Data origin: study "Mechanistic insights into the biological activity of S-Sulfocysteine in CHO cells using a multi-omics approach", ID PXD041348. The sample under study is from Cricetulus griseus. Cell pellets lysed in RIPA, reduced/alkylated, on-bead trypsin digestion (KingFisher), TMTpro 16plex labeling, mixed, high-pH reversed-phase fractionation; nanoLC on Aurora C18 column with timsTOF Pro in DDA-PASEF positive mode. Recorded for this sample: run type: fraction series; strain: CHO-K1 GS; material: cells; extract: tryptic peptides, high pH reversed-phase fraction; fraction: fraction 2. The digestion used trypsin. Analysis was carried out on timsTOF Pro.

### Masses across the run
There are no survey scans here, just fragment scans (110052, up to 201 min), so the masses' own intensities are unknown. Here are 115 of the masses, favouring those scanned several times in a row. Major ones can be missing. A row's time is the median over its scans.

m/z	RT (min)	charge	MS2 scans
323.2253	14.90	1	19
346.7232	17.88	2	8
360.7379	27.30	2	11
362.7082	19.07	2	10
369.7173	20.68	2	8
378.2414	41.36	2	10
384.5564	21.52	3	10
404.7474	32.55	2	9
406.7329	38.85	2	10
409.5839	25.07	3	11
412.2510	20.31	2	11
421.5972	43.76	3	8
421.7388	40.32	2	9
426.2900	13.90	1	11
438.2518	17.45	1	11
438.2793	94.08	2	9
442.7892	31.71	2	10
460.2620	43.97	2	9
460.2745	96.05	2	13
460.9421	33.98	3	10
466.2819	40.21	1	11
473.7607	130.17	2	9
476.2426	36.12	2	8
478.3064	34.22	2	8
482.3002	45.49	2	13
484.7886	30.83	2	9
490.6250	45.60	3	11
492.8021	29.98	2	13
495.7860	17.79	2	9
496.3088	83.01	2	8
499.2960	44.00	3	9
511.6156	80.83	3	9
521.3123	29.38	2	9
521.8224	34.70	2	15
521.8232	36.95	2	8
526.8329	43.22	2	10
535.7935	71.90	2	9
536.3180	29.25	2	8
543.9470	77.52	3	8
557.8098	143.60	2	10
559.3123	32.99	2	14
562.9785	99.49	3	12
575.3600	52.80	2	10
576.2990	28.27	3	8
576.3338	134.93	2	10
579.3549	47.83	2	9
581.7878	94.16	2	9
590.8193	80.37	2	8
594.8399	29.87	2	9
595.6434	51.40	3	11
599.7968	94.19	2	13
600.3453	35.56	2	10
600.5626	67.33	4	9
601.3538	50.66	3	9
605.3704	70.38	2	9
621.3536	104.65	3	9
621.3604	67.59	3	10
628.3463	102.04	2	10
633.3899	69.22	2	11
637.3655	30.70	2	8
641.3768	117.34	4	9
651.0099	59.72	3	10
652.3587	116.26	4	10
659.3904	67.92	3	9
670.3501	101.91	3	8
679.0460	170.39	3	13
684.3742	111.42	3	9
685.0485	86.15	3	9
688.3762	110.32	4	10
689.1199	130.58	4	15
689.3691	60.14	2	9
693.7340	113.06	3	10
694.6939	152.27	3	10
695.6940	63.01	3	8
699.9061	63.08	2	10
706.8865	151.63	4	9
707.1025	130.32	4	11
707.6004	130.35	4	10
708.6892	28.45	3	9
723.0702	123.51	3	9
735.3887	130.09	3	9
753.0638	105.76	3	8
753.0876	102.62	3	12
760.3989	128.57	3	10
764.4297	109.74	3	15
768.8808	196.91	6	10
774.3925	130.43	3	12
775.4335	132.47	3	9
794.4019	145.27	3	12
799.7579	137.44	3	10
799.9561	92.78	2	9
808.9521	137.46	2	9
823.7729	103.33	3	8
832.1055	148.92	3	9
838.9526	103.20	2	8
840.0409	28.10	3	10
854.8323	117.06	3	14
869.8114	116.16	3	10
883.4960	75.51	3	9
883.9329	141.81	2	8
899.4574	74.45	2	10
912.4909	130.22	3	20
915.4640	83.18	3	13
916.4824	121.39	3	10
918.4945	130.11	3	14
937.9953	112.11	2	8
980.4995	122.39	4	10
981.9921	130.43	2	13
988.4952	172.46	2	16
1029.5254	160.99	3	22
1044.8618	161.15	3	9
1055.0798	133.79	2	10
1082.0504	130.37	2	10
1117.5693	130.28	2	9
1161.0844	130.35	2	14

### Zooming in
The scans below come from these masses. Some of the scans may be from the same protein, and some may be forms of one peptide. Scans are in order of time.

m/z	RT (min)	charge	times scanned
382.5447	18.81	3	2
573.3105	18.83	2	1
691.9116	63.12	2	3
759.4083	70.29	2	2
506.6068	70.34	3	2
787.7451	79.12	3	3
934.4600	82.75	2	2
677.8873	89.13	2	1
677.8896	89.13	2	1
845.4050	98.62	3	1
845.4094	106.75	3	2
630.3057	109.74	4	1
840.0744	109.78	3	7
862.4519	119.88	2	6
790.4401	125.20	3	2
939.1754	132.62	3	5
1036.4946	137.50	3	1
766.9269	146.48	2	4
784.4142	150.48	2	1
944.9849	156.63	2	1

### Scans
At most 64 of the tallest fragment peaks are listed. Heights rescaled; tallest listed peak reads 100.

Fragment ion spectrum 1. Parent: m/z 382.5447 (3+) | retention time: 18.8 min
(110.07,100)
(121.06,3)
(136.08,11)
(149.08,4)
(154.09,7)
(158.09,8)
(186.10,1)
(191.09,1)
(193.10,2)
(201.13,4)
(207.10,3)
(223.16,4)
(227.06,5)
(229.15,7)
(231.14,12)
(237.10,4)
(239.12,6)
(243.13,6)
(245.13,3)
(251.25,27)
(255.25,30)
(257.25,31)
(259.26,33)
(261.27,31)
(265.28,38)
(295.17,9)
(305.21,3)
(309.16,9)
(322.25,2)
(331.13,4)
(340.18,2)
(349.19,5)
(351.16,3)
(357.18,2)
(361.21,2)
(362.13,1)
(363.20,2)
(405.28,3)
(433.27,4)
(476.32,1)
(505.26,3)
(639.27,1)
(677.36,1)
Peptide: [+304.2071]-QAHMQAR (likely, 80%)
From: Dipeptidyl peptidase 3 (H671_3g10129, A0A061IAX6), if the peptide is right
Annotated peaks: 110.07 = immonium H, 158.09 = y1-NH3, 305.21 = tag ion, 357.18 = y6^2, 405.28 = a1, 433.27 = b1, 476.32 = a2, 505.26 = y4

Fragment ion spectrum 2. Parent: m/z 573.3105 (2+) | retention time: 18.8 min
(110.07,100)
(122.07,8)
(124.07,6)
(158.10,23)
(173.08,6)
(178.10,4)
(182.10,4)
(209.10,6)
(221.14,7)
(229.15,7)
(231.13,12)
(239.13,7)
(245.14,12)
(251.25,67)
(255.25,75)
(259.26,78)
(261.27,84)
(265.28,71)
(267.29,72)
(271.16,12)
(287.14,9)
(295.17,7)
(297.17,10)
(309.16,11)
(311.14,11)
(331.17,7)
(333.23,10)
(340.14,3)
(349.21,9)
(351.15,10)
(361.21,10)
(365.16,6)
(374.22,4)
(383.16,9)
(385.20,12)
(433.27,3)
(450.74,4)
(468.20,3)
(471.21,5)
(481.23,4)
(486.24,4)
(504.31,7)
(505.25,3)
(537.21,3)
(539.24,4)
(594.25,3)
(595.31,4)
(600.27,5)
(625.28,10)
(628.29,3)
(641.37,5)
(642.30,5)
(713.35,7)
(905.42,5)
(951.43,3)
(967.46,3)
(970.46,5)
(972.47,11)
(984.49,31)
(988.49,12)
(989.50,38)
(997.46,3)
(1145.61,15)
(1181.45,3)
Peptide: [+304.2071]-QAHMQAR (near certain, 98%)
From: Dipeptidyl peptidase 3 (H671_3g10129, A0A061IAX6)
Annotated peaks: 110.07 = immonium H, 158.10 = y1-NH3, 374.22 = y3, 433.27 = b1, 450.74 = b5^2, 504.31 = b2, 505.25 = y4, 625.28 = y5-NH3, 641.37 = b3, 642.30 = y5, 713.35 = y6, 1145.61 = precursor

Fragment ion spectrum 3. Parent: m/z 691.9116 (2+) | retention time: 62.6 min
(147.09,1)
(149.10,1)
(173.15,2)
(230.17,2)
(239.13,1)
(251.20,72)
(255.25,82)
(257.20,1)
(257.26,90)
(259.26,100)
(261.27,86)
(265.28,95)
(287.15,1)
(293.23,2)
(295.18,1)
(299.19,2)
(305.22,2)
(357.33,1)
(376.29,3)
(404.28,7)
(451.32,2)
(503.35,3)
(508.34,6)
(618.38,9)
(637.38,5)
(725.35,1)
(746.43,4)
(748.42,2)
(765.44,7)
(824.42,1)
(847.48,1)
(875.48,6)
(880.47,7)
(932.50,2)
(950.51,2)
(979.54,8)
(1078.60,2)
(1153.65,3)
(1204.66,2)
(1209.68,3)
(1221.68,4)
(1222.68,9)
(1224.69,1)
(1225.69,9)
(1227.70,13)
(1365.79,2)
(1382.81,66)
Peptide: [+304.2071]-VVDQEGK[+304.2071] (very likely, 90%)
From: Dipeptidyl peptidase 3 (H671_3g10129, A0A061IAX6)
Annotated peaks: 305.22 = tag ion, 376.29 = a1, 404.28 = b1, 451.32 = y1, 503.35 = b2, 508.34 = y2, 618.38 = b3, 637.38 = y3, 746.43 = b4, 748.42 = y4-NH3, 765.44 = y4, 847.48 = a5, 875.48 = b5, 880.47 = y5, 932.50 = b6, 979.54 = y6, 1382.81 = precursor

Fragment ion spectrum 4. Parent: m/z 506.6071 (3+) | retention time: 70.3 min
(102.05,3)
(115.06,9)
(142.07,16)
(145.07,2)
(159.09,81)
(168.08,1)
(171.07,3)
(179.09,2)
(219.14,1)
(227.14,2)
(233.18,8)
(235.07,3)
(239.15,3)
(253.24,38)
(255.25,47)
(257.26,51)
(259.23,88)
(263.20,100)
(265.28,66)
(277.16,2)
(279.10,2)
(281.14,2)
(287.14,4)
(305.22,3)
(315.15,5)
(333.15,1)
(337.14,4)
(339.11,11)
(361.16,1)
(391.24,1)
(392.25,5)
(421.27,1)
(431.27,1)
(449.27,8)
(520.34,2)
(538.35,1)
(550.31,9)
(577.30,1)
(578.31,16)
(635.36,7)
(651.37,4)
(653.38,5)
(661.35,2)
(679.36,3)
Peptide: [+304.2071]-SGETWDSK[+304.2071] (near certain, 99%)
From: Dipeptidyl peptidase 3 (H671_3g10129, A0A061IAX6)
Annotated peaks: 102.05 = immonium E, 159.09 = immonium W, 305.22 = tag ion, 392.25 = b1, 421.27 = a2, 449.27 = b2, 520.34 = y2-H2O, 538.35 = y2, 550.31 = a3, 578.31 = b3, 653.38 = y3, 661.35 = b4-H2O, 679.36 = b4

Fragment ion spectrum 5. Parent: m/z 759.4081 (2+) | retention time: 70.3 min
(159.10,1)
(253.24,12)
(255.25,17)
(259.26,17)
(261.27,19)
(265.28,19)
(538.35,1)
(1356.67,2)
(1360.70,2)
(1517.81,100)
Peptide: [+304.2071]-SGETWDSK[+304.2071] (toss-up, 60%)
From: Dipeptidyl peptidase 3 (H671_3g10129, A0A061IAX6), if the peptide is right
Annotated peaks: 538.35 = y2, 1517.81 = precursor

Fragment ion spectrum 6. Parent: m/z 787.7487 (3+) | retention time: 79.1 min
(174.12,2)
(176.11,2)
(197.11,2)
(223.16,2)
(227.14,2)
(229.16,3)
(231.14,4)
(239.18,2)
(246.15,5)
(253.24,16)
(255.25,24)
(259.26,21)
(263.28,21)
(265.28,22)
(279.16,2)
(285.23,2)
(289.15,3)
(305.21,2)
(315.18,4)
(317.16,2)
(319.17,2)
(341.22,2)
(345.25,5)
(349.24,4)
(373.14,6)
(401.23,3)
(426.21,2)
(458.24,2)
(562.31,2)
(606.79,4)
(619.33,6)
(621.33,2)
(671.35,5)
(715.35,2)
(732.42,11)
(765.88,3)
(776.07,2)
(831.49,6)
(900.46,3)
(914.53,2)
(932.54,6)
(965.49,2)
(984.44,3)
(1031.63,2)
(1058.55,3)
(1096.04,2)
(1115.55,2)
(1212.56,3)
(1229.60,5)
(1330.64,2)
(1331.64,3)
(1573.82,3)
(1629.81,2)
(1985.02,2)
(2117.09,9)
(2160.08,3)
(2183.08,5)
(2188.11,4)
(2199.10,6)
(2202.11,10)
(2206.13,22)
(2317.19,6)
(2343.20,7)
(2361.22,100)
Peptide: [+304.2071]-AGEGLVTVTPTTGSDGRPDAR (near certain, 99%)
From: Dipeptidyl peptidase 3 (H671_3g10129, A0A061IAX6)
Annotated peaks: 246.15 = y2, 305.21 = tag ion, 458.24 = y4, 562.31 = b3, 606.79 = y12-NH3^2, 619.33 = b4, 671.35 = y6, 715.35 = y14^2, 732.42 = b5, 765.88 = y15^2, 831.49 = b6, 900.46 = y18^2, 914.53 = b7-H2O, 932.54 = b7, 1058.55 = b19^2, 1212.56 = y12-NH3, 1229.60 = y12, 1330.64 = y13, 1331.64 = y13+i, 1629.81 = y16, 2361.22 = precursor

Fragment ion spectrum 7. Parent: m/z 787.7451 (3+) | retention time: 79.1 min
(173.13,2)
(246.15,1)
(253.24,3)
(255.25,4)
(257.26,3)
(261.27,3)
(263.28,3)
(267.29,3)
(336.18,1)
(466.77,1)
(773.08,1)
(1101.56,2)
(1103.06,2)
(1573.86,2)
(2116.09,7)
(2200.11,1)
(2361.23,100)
Peptide: [+304.2071]-AGEGLVTVTPTTGSDGRPDAR (toss-up, 60%)
From: Dipeptidyl peptidase 3 (H671_3g10129, A0A061IAX6), if the peptide is right
Annotated peaks: 246.15 = y2, 336.18 = y6^2, 2116.09 = b19, 2361.23 = precursor

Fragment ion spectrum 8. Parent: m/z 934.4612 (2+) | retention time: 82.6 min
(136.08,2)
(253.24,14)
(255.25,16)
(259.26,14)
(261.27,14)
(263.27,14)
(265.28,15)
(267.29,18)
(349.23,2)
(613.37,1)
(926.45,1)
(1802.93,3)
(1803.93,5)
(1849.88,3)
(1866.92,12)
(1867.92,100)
Peptide: [+304.2071]-FSGNC[+57.0215]TMEDAK[+304.2071] (toss-up, 60%)
From: Dipeptidyl peptidase 3 (H671_3g10129, A0A061IAX6), if the peptide is right
Annotated peaks: 1867.92 = precursor

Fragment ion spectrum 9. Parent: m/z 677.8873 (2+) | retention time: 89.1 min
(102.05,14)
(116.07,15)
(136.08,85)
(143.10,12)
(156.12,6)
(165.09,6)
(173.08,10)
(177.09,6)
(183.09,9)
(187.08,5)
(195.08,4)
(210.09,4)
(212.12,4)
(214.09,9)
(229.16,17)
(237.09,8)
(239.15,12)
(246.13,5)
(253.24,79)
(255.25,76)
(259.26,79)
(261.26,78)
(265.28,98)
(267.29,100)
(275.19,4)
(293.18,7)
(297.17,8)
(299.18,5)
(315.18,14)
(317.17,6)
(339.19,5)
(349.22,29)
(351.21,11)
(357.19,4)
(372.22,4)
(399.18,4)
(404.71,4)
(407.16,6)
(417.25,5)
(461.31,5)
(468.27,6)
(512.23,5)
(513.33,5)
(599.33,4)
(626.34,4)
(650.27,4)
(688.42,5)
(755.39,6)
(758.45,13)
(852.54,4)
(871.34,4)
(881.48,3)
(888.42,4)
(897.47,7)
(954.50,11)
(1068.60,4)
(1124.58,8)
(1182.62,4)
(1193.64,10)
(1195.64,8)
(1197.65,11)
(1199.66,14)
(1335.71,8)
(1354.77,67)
Peptide: [+304.2071]-YEASAAGLIR (toss-up, 45%)
From: Dipeptidyl peptidase 3 (H671_3g10129, A0A061IAX6), if the peptide is right
Annotated peaks: 136.08 = immonium Y, 468.27 = b1, 755.39 = b4, 758.45 = y8, 897.47 = b6, 954.50 = b7, 1354.77 = precursor

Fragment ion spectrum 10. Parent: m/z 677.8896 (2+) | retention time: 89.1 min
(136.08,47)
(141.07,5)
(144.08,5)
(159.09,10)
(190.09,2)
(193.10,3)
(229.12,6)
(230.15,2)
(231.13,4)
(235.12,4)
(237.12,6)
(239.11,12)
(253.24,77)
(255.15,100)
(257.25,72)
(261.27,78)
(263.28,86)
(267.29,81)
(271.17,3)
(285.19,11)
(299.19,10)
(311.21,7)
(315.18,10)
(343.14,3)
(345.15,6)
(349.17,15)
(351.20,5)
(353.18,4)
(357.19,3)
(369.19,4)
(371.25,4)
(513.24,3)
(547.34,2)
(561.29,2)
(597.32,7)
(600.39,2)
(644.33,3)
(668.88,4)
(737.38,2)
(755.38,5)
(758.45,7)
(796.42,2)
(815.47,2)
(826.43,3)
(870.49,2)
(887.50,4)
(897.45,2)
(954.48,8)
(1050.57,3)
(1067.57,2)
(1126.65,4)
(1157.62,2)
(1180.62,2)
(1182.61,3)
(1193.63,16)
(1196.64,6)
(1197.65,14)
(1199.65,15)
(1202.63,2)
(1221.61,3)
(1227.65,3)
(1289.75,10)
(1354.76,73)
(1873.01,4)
Peptide: [+304.2071]-YEASAAGLIR (very likely, 85%)
From: Dipeptidyl peptidase 3 (H671_3g10129, A0A061IAX6)
Annotated peaks: 136.08 = immonium Y, 271.17 = y2-NH3, 597.32 = b2, 600.39 = y6, 668.88 = precursor-H2O^2, 737.38 = b4-H2O, 755.38 = b4, 758.45 = y8, 826.43 = b5, 887.50 = y9, 897.45 = b6, 954.48 = b7, 1067.57 = b8, 1354.76 = precursor

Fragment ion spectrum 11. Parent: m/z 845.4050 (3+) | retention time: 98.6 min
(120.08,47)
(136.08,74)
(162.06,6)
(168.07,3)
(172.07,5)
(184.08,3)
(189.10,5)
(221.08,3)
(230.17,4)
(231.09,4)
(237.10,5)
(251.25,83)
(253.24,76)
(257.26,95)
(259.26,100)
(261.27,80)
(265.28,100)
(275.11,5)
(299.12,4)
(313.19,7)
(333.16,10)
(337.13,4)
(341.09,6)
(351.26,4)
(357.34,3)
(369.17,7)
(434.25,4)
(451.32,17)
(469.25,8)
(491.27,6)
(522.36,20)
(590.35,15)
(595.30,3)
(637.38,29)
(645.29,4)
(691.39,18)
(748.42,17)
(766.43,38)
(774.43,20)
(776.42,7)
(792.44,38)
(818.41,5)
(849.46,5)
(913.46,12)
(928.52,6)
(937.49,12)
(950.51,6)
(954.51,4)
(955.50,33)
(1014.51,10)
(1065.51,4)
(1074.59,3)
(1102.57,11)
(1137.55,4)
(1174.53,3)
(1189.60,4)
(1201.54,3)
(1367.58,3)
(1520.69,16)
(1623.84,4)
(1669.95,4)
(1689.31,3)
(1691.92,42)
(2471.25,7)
Peptide: [+304.2071]-EGVTTYFSGNC[+57.0215]TM[+15.9949]EDAK[+304.2071] (near certain, 99%)
From: Dipeptidyl peptidase 3 (H671_3g10129, A0A061IAX6)
Annotated peaks: 120.08 = immonium F, 136.08 = immonium Y, 434.25 = b1, 451.32 = y1, 491.27 = b2, 522.36 = y2, 590.35 = b3, 637.38 = y3, 691.39 = b4, 748.42 = y4-H2O, 766.43 = y4, 774.43 = b5-H2O, 792.44 = b5, 849.46 = y5-CH4SO, 913.46 = y5, 937.49 = b6-H2O, 950.51 = y6-CH4SO, 955.50 = b6, 1014.51 = y6, 1102.57 = b7, 1174.53 = y7, 1189.60 = b8, 1520.69 = b11

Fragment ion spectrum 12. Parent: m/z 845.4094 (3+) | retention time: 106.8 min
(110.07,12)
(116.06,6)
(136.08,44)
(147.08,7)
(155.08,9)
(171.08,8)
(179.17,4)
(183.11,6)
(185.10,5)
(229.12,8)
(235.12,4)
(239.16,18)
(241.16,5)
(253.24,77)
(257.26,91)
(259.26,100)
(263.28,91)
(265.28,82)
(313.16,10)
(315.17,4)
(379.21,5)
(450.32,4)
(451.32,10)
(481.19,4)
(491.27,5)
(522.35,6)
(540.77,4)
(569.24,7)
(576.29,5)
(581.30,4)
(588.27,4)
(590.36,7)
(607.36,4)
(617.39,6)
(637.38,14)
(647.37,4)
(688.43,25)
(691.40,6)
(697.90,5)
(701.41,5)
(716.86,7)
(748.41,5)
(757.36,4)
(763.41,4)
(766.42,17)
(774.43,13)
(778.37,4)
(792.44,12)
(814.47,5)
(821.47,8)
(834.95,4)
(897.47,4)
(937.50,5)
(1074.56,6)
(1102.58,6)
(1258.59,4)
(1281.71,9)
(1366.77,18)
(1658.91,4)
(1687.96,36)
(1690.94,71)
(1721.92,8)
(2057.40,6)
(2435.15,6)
The same precursor as scan 11, but 8 min later. Recurring here: scan 11's b3, b4, b5, b7, y1, y2, y3 and y4.
Peptide: [+304.2071]-EGVTTYFSGNC[+57.0215]TM[+15.9949]EDAK[+304.2071] (near certain, 99%)
From: Dipeptidyl peptidase 3 (H671_3g10129, A0A061IAX6)
Annotated peaks: 136.08 = immonium Y, 451.32 = y1, 491.27 = b2, 522.35 = y2, 590.36 = b3, 637.38 = y3, 691.40 = b4, 748.41 = y4-H2O, 766.42 = y4, 774.43 = b5-H2O, 792.44 = b5, 937.50 = b6-H2O, 1102.58 = b7

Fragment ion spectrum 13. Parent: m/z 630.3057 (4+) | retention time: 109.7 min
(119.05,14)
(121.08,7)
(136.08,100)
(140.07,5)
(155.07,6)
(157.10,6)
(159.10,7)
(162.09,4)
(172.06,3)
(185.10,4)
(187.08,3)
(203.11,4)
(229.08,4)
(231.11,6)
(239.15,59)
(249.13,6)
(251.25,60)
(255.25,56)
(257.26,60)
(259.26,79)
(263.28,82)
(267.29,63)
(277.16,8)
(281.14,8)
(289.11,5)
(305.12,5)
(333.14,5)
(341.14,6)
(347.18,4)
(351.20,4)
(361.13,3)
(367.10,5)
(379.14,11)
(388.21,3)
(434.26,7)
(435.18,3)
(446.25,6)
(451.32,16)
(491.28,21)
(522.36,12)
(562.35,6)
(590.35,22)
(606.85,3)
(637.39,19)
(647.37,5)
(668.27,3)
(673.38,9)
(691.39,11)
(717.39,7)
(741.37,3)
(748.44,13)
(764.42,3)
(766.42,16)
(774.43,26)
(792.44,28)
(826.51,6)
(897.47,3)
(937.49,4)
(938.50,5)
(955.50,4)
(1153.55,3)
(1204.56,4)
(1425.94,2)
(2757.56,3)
Relative to scan 11, the neutral mass is about 16.00 Da lighter. Recurring here: scan 11's b3, b4, b5, b6, y1, y2, y3 and y4. Shifted by that mass: scan 11's y5 to 897.47.
Peptide: [+304.2071]-EGVTTYFSGNC[+57.0215]TMEDAK[+304.2071] (near certain, 99%)
From: Dipeptidyl peptidase 3 (H671_3g10129, A0A061IAX6)
Annotated peaks: 136.08 = immonium Y, 451.32 = y1, 491.28 = b2, 522.36 = y2, 562.35 = a3, 590.35 = b3, 637.39 = y3, 691.39 = b4, 766.42 = y4, 774.43 = b5-H2O, 792.44 = b5, 897.47 = y5, 937.49 = b6-H2O, 955.50 = b6

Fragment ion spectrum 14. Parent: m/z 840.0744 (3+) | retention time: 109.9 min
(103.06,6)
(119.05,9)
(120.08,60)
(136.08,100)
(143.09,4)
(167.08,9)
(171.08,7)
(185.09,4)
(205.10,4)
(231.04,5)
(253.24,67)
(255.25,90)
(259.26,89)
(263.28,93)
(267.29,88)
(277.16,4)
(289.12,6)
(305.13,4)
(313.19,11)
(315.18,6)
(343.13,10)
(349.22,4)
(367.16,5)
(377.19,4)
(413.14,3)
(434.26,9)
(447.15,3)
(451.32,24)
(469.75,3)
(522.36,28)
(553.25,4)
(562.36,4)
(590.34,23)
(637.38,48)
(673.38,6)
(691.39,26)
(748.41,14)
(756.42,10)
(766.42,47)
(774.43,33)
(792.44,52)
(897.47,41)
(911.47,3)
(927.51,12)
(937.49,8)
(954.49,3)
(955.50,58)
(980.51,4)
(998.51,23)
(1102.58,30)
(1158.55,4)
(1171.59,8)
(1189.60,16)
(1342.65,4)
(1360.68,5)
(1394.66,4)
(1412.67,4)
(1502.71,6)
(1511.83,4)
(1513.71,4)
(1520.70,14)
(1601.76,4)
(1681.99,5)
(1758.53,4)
The same neutral mass as scan 13, at another charge and at about the same time. Recurring here: scan 13's b4, b5, b6, y1, y2, y3, y4 and y5.
Peptide: [+304.2071]-EGVTTYFSGNC[+57.0215]TMEDAK[+304.2071] (near certain, 99%)
From: Dipeptidyl peptidase 3 (H671_3g10129, A0A061IAX6)
Annotated peaks: 120.08 = immonium F, 136.08 = immonium Y, 434.26 = b1, 447.15 = internal-MEDA, 451.32 = y1, 522.36 = y2, 590.34 = b3, 637.38 = y3, 673.38 = b4-H2O, 691.39 = b4, 748.41 = y4-H2O, 766.42 = y4, 774.43 = b5-H2O, 792.44 = b5, 897.47 = y5, 927.51 = a6, 937.49 = b6-H2O, 955.50 = b6, 980.51 = y6-H2O, 998.51 = y6, 1102.58 = b7, 1158.55 = y7, 1171.59 = b8-H2O, 1189.60 = b8, 1342.65 = b10-H2O, 1360.68 = b10, 1520.70 = b11

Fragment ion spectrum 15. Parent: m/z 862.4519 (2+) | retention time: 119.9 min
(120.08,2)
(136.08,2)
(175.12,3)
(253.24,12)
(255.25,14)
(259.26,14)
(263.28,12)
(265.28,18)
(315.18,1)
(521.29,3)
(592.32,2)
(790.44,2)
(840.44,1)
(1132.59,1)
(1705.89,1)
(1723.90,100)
Peptide: [+304.2071]-TDAPPEC[+57.0215]FLTLR (likely, 80%)
From: Dipeptidyl peptidase 3 (H671_3g10129, A0A061IAX6), if the peptide is right
Annotated peaks: 120.08 = immonium F, 175.12 = y1, 521.29 = b2, 592.32 = b3, 1132.59 = y9, 1723.90 = precursor

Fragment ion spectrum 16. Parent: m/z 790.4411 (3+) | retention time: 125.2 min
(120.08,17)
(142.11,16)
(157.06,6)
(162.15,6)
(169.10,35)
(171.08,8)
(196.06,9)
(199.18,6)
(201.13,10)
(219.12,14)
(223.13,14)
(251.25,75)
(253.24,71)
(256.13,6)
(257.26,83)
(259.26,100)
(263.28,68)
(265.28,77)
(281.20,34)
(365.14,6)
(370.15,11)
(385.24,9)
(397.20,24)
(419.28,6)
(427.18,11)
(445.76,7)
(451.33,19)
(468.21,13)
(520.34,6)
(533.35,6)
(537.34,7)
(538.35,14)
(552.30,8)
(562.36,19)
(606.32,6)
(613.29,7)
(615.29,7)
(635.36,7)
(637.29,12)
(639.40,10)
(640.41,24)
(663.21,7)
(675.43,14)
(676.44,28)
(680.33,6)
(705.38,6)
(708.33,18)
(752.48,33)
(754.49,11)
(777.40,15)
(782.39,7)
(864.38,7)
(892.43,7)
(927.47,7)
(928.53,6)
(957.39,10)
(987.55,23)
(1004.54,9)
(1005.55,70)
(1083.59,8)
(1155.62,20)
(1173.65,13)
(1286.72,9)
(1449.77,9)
Peptide: [+304.2071]-ASVLNTDPALDSELTSK[+304.2071] (near certain, 99%)
From: Dipeptidyl peptidase 3 (H671_3g10129, A0A061IAX6)
Annotated peaks: 520.34 = y2-H2O, 538.35 = y2, 562.36 = b3, 639.40 = y3, 675.43 = b4, 752.48 = y4, 987.55 = b7-H2O, 1005.55 = b7, 1083.59 = y7, 1155.62 = b9-H2O, 1173.65 = b9, 1286.72 = b10

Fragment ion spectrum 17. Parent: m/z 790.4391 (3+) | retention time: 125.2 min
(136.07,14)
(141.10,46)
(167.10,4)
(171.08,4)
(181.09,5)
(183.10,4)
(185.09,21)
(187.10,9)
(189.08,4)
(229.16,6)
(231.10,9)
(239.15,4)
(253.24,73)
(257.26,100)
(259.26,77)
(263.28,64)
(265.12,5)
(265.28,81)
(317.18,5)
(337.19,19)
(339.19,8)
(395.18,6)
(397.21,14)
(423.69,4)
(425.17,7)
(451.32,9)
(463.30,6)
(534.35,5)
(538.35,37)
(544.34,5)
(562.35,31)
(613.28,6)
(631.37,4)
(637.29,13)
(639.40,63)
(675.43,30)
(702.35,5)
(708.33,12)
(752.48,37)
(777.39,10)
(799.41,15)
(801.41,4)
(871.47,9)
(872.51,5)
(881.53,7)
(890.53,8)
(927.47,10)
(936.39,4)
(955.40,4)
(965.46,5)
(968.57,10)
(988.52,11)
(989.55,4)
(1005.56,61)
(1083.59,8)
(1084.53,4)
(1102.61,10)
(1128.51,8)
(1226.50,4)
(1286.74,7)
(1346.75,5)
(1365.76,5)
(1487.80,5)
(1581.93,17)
Same precursor as scan 16 and at about the same time. Recurring here: scan 16's b3, b4, b7, b10, y2, y3, y4 and y7.
Peptide: [+304.2071]-ASVLNTDPALDSELTSK[+304.2071] (near certain, 99%)
From: Dipeptidyl peptidase 3 (H671_3g10129, A0A061IAX6)
Annotated peaks: 397.21 = internal-DPAL, 451.32 = y1, 534.35 = a3, 538.35 = y2, 544.34 = b3-H2O, 562.35 = b3, 613.28 = internal-PALDSE, 639.40 = y3, 675.43 = b4, 752.48 = y4, 881.53 = y5, 890.53 = b6, 968.57 = y6, 988.52 = b7-NH3, 1005.56 = b7, 1083.59 = y7, 1102.61 = b8, 1286.74 = b10, 1346.75 = y10-H2O

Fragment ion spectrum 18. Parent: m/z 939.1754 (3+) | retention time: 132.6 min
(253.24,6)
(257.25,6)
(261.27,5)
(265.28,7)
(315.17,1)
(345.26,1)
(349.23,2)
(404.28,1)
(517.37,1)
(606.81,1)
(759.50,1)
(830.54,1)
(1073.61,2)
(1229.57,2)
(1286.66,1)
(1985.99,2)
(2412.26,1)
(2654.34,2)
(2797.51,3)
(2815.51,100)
Peptide: [+304.2071]-VLLEAGEGLVTVTPTTGSDGRPDAR (very likely, 90%)
From: Dipeptidyl peptidase 3 (H671_3g10129, A0A061IAX6)
Annotated peaks: 404.28 = b1, 517.37 = b2, 759.50 = b4, 830.54 = b5, 1073.61 = b8, 1229.57 = y12, 1985.99 = y20, 2412.26 = y24, 2815.51 = precursor

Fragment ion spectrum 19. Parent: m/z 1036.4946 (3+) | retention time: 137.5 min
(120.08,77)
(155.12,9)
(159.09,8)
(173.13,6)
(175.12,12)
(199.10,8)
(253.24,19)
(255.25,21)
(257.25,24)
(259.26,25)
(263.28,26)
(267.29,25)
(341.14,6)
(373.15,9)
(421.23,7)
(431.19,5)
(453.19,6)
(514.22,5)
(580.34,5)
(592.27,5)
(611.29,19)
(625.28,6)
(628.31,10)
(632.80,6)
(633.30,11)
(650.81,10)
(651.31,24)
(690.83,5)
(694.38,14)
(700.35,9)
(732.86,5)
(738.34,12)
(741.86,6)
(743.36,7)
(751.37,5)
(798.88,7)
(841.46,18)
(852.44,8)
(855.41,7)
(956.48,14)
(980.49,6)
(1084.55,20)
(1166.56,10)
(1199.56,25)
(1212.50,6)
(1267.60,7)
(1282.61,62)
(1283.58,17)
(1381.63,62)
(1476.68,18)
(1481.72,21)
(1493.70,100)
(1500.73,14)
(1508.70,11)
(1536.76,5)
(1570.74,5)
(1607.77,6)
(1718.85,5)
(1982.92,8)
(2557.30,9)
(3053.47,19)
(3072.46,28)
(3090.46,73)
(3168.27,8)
Peptide: [+304.2071]-GAFNFDQDTVTNPETGEQIQSWYR (near certain, 99%)
From: Dipeptidyl peptidase 3 (H671_3g10129, A0A061IAX6)
Annotated peaks: 120.08 = immonium F, 175.12 = y1, 341.14 = internal-NPE, 580.34 = b3, 611.29 = y4, 694.38 = b4, 738.34 = y12-H2O^2, 841.46 = b5, 852.44 = y6, 956.48 = b6, 980.49 = y7, 1084.55 = b7, 1166.56 = y9, 1199.56 = b8, 1267.60 = y10, 1282.61 = b9-H2O, 1283.58 = b9-NH3, 1476.68 = y12-NH3, 1493.70 = y12, 1500.73 = b11, 1607.77 = y13

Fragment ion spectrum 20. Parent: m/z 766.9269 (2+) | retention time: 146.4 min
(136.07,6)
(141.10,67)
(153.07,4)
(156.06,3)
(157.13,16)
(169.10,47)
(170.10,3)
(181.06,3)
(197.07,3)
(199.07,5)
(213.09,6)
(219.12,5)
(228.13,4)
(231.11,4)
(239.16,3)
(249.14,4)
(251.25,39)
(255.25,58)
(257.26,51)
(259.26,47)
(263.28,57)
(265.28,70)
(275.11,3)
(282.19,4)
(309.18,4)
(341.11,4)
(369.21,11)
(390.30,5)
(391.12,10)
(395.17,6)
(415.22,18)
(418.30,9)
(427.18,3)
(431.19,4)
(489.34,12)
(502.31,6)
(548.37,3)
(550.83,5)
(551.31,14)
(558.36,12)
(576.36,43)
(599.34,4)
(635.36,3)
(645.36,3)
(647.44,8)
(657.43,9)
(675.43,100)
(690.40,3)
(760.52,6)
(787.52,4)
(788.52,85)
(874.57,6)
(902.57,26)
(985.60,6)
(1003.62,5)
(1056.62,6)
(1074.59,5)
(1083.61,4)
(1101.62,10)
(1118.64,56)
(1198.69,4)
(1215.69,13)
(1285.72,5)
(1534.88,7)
Peptide: [+304.2071]-LASVLNTDPALD (near certain, 99%)
From: Dipeptidyl peptidase 3 (H671_3g10129, A0A061IAX6)
Annotated peaks: 390.30 = a1, 415.22 = y4, 418.30 = b1, 489.34 = b2, 548.37 = a3, 558.36 = b3-H2O, 576.36 = b3, 647.44 = a4, 657.43 = b4-H2O, 675.43 = b4, 760.52 = a5, 788.52 = b5, 874.57 = a6, 902.57 = b6, 985.60 = b7-H2O, 1003.62 = b7, 1101.62 = b8-NH3, 1118.64 = b8, 1215.69 = b9

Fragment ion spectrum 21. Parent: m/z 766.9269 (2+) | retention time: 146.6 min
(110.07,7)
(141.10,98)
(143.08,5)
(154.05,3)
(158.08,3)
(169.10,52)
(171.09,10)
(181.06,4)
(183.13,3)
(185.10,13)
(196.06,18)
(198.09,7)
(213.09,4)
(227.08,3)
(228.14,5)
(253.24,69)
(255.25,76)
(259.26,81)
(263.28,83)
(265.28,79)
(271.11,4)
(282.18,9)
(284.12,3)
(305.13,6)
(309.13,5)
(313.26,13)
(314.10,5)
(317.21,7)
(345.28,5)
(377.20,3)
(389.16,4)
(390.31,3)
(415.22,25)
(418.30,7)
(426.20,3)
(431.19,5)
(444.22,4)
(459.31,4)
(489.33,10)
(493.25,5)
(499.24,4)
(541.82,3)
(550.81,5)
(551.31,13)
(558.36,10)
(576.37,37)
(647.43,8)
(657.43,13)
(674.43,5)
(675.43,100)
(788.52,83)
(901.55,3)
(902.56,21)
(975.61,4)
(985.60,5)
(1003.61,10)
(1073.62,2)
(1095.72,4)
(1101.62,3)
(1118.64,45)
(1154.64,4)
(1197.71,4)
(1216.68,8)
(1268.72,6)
Same precursor as scan 20 and at about the same time. Shared peaks include scan 20's b2, b3, b4, b5, b6, b7, b8 and y4.
Peptide: [+304.2071]-LASVLNTDPALD (near certain, 99%)
From: Dipeptidyl peptidase 3 (H671_3g10129, A0A061IAX6)
Annotated peaks: 284.12 = internal-DPA, 390.31 = a1, 415.22 = y4, 418.30 = b1, 489.33 = b2, 558.36 = b3-H2O, 576.37 = b3, 657.43 = b4-H2O, 675.43 = b4, 788.52 = b5, 902.56 = b6, 975.61 = a7, 985.60 = b7-H2O, 1003.61 = b7, 1101.62 = b8-NH3, 1118.64 = b8, 1268.72 = b10-H2O

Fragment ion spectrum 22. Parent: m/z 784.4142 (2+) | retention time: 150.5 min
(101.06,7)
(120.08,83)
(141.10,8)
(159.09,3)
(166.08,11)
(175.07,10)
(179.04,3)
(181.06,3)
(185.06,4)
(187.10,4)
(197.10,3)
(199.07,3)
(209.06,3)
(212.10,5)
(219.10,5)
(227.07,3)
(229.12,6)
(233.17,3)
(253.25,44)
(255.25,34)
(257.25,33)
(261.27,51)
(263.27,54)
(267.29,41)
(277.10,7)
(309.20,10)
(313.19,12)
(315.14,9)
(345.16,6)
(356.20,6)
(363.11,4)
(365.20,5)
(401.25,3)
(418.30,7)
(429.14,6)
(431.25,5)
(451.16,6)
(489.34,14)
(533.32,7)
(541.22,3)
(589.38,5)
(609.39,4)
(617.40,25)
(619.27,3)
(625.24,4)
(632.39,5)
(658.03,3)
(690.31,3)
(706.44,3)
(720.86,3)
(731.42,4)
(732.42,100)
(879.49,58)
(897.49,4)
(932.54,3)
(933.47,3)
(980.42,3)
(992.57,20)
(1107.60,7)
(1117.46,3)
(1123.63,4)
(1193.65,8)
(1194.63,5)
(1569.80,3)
Peptide: [+304.2071]-LAQDFLDSQNL (near certain, 99%)
From: Dipeptidyl peptidase 3 (H671_3g10129, A0A061IAX6)
Annotated peaks: 120.08 = immonium F, 229.12 = y2-NH3, 356.20 = y3-H2O, 418.30 = b1, 617.40 = b3, 732.42 = b4, 879.49 = b5, 992.57 = b6, 1107.60 = b7, 1194.63 = b8

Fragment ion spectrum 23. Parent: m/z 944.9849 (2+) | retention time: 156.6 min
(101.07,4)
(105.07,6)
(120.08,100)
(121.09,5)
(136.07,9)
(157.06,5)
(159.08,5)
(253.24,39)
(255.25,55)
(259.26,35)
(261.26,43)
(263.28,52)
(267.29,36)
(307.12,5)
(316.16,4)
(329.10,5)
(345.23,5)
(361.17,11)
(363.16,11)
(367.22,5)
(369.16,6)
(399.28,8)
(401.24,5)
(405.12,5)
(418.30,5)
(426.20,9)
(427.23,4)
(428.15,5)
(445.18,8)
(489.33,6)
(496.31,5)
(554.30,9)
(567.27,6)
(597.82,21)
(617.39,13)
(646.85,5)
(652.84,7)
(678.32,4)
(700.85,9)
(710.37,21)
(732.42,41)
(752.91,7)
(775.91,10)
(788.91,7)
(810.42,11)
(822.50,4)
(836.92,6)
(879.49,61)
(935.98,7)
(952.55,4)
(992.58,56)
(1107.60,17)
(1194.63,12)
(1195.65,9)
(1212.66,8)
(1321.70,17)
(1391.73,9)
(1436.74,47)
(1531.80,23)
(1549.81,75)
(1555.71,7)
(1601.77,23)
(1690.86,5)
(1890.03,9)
Compared with scan 22, this peptide measures about 321.14 Da heavier. The peaks in common include scan 22's b1, b3, b4, b5, b6, b7 and b8.
Peptide: [+304.2071]-LAQDFLDSQNLSAY (near certain, 99%)
From: Dipeptidyl peptidase 3 (H671_3g10129, A0A061IAX6)
Annotated peaks: 120.08 = immonium F, 136.07 = immonium Y, 418.30 = b1, 489.33 = b2, 567.27 = y5, 617.39 = b3, 678.32 = y6-NH3, 732.42 = b4, 879.49 = b5, 935.98 = precursor-H2O^2, 992.58 = b6, 1107.60 = b7, 1194.63 = b8, 1436.74 = b10, 1531.80 = b11-H2O, 1549.81 = b11, 1690.86 = b13-NH3

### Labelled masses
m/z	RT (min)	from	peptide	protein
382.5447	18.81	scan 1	[+304.2071]-QAHMQAR (uncertain)	Dipeptidyl peptidase 3 (A0A061IAX6), if the peptide is right
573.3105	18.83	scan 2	[+304.2071]-QAHMQAR	Dipeptidyl peptidase 3 (A0A061IAX6)
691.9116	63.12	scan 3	[+304.2071]-VVDQEGK[+304.2071]	Dipeptidyl peptidase 3 (A0A061IAX6)
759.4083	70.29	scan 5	[+304.2071]-SGETWDSK[+304.2071] (uncertain)	Dipeptidyl peptidase 3 (A0A061IAX6), if the peptide is right
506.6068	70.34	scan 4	[+304.2071]-SGETWDSK[+304.2071]	Dipeptidyl peptidase 3 (A0A061IAX6)
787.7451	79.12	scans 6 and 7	[+304.2071]-AGEGLVTVTPTTGSDGRPDAR	Dipeptidyl peptidase 3 (A0A061IAX6)
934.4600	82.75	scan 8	[+304.2071]-FSGNC[+57.0215]TMEDAK[+304.2071] (uncertain)	Dipeptidyl peptidase 3 (A0A061IAX6), if the peptide is right
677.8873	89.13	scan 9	[+304.2071]-YEASAAGLIR (only a guess)	Dipeptidyl peptidase 3 (A0A061IAX6), if the peptide is right
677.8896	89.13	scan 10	[+304.2071]-YEASAAGLIR	Dipeptidyl peptidase 3 (A0A061IAX6)
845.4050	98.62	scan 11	[+304.2071]-EGVTTYFSGNC[+57.0215]TM[+15.9949]EDAK[+304.2071]	Dipeptidyl peptidase 3 (A0A061IAX6)
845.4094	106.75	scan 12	[+304.2071]-EGVTTYFSGNC[+57.0215]TM[+15.9949]EDAK[+304.2071]	Dipeptidyl peptidase 3 (A0A061IAX6)
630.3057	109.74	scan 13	[+304.2071]-EGVTTYFSGNC[+57.0215]TMEDAK[+304.2071]	Dipeptidyl peptidase 3 (A0A061IAX6)
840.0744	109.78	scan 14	[+304.2071]-EGVTTYFSGNC[+57.0215]TMEDAK[+304.2071]	Dipeptidyl peptidase 3 (A0A061IAX6)
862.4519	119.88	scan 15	[+304.2071]-TDAPPEC[+57.0215]FLTLR (uncertain)	Dipeptidyl peptidase 3 (A0A061IAX6), if the peptide is right
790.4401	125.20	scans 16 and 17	[+304.2071]-ASVLNTDPALDSELTSK[+304.2071]	Dipeptidyl peptidase 3 (A0A061IAX6)
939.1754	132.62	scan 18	[+304.2071]-VLLEAGEGLVTVTPTTGSDGRPDAR	Dipeptidyl peptidase 3 (A0A061IAX6)
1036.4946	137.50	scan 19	[+304.2071]-GAFNFDQDTVTNPETGEQIQSWYR	Dipeptidyl peptidase 3 (A0A061IAX6)
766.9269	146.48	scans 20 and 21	[+304.2071]-LASVLNTDPALD	Dipeptidyl peptidase 3 (A0A061IAX6)
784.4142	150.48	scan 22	[+304.2071]-LAQDFLDSQNL	Dipeptidyl peptidase 3 (A0A061IAX6)
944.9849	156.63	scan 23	[+304.2071]-LAQDFLDSQNLSAY	Dipeptidyl peptidase 3 (A0A061IAX6)

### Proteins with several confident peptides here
- Scans 2, 3, 4, 6, 10, 11, 12, 13, 14, 16, 17, 18, 19, 20, 21, 22 and 23: 12 peptides of Dipeptidyl peptidase 3 (H671_3g10129, A0A061IAX6). These scans cover residues 191-221, 228-234, 241-258, 492-523, 591-597, 603-627 and 714-723 of its 763 residues. Scans 1, 5, 7, 8, 9 and 15 may belong here too.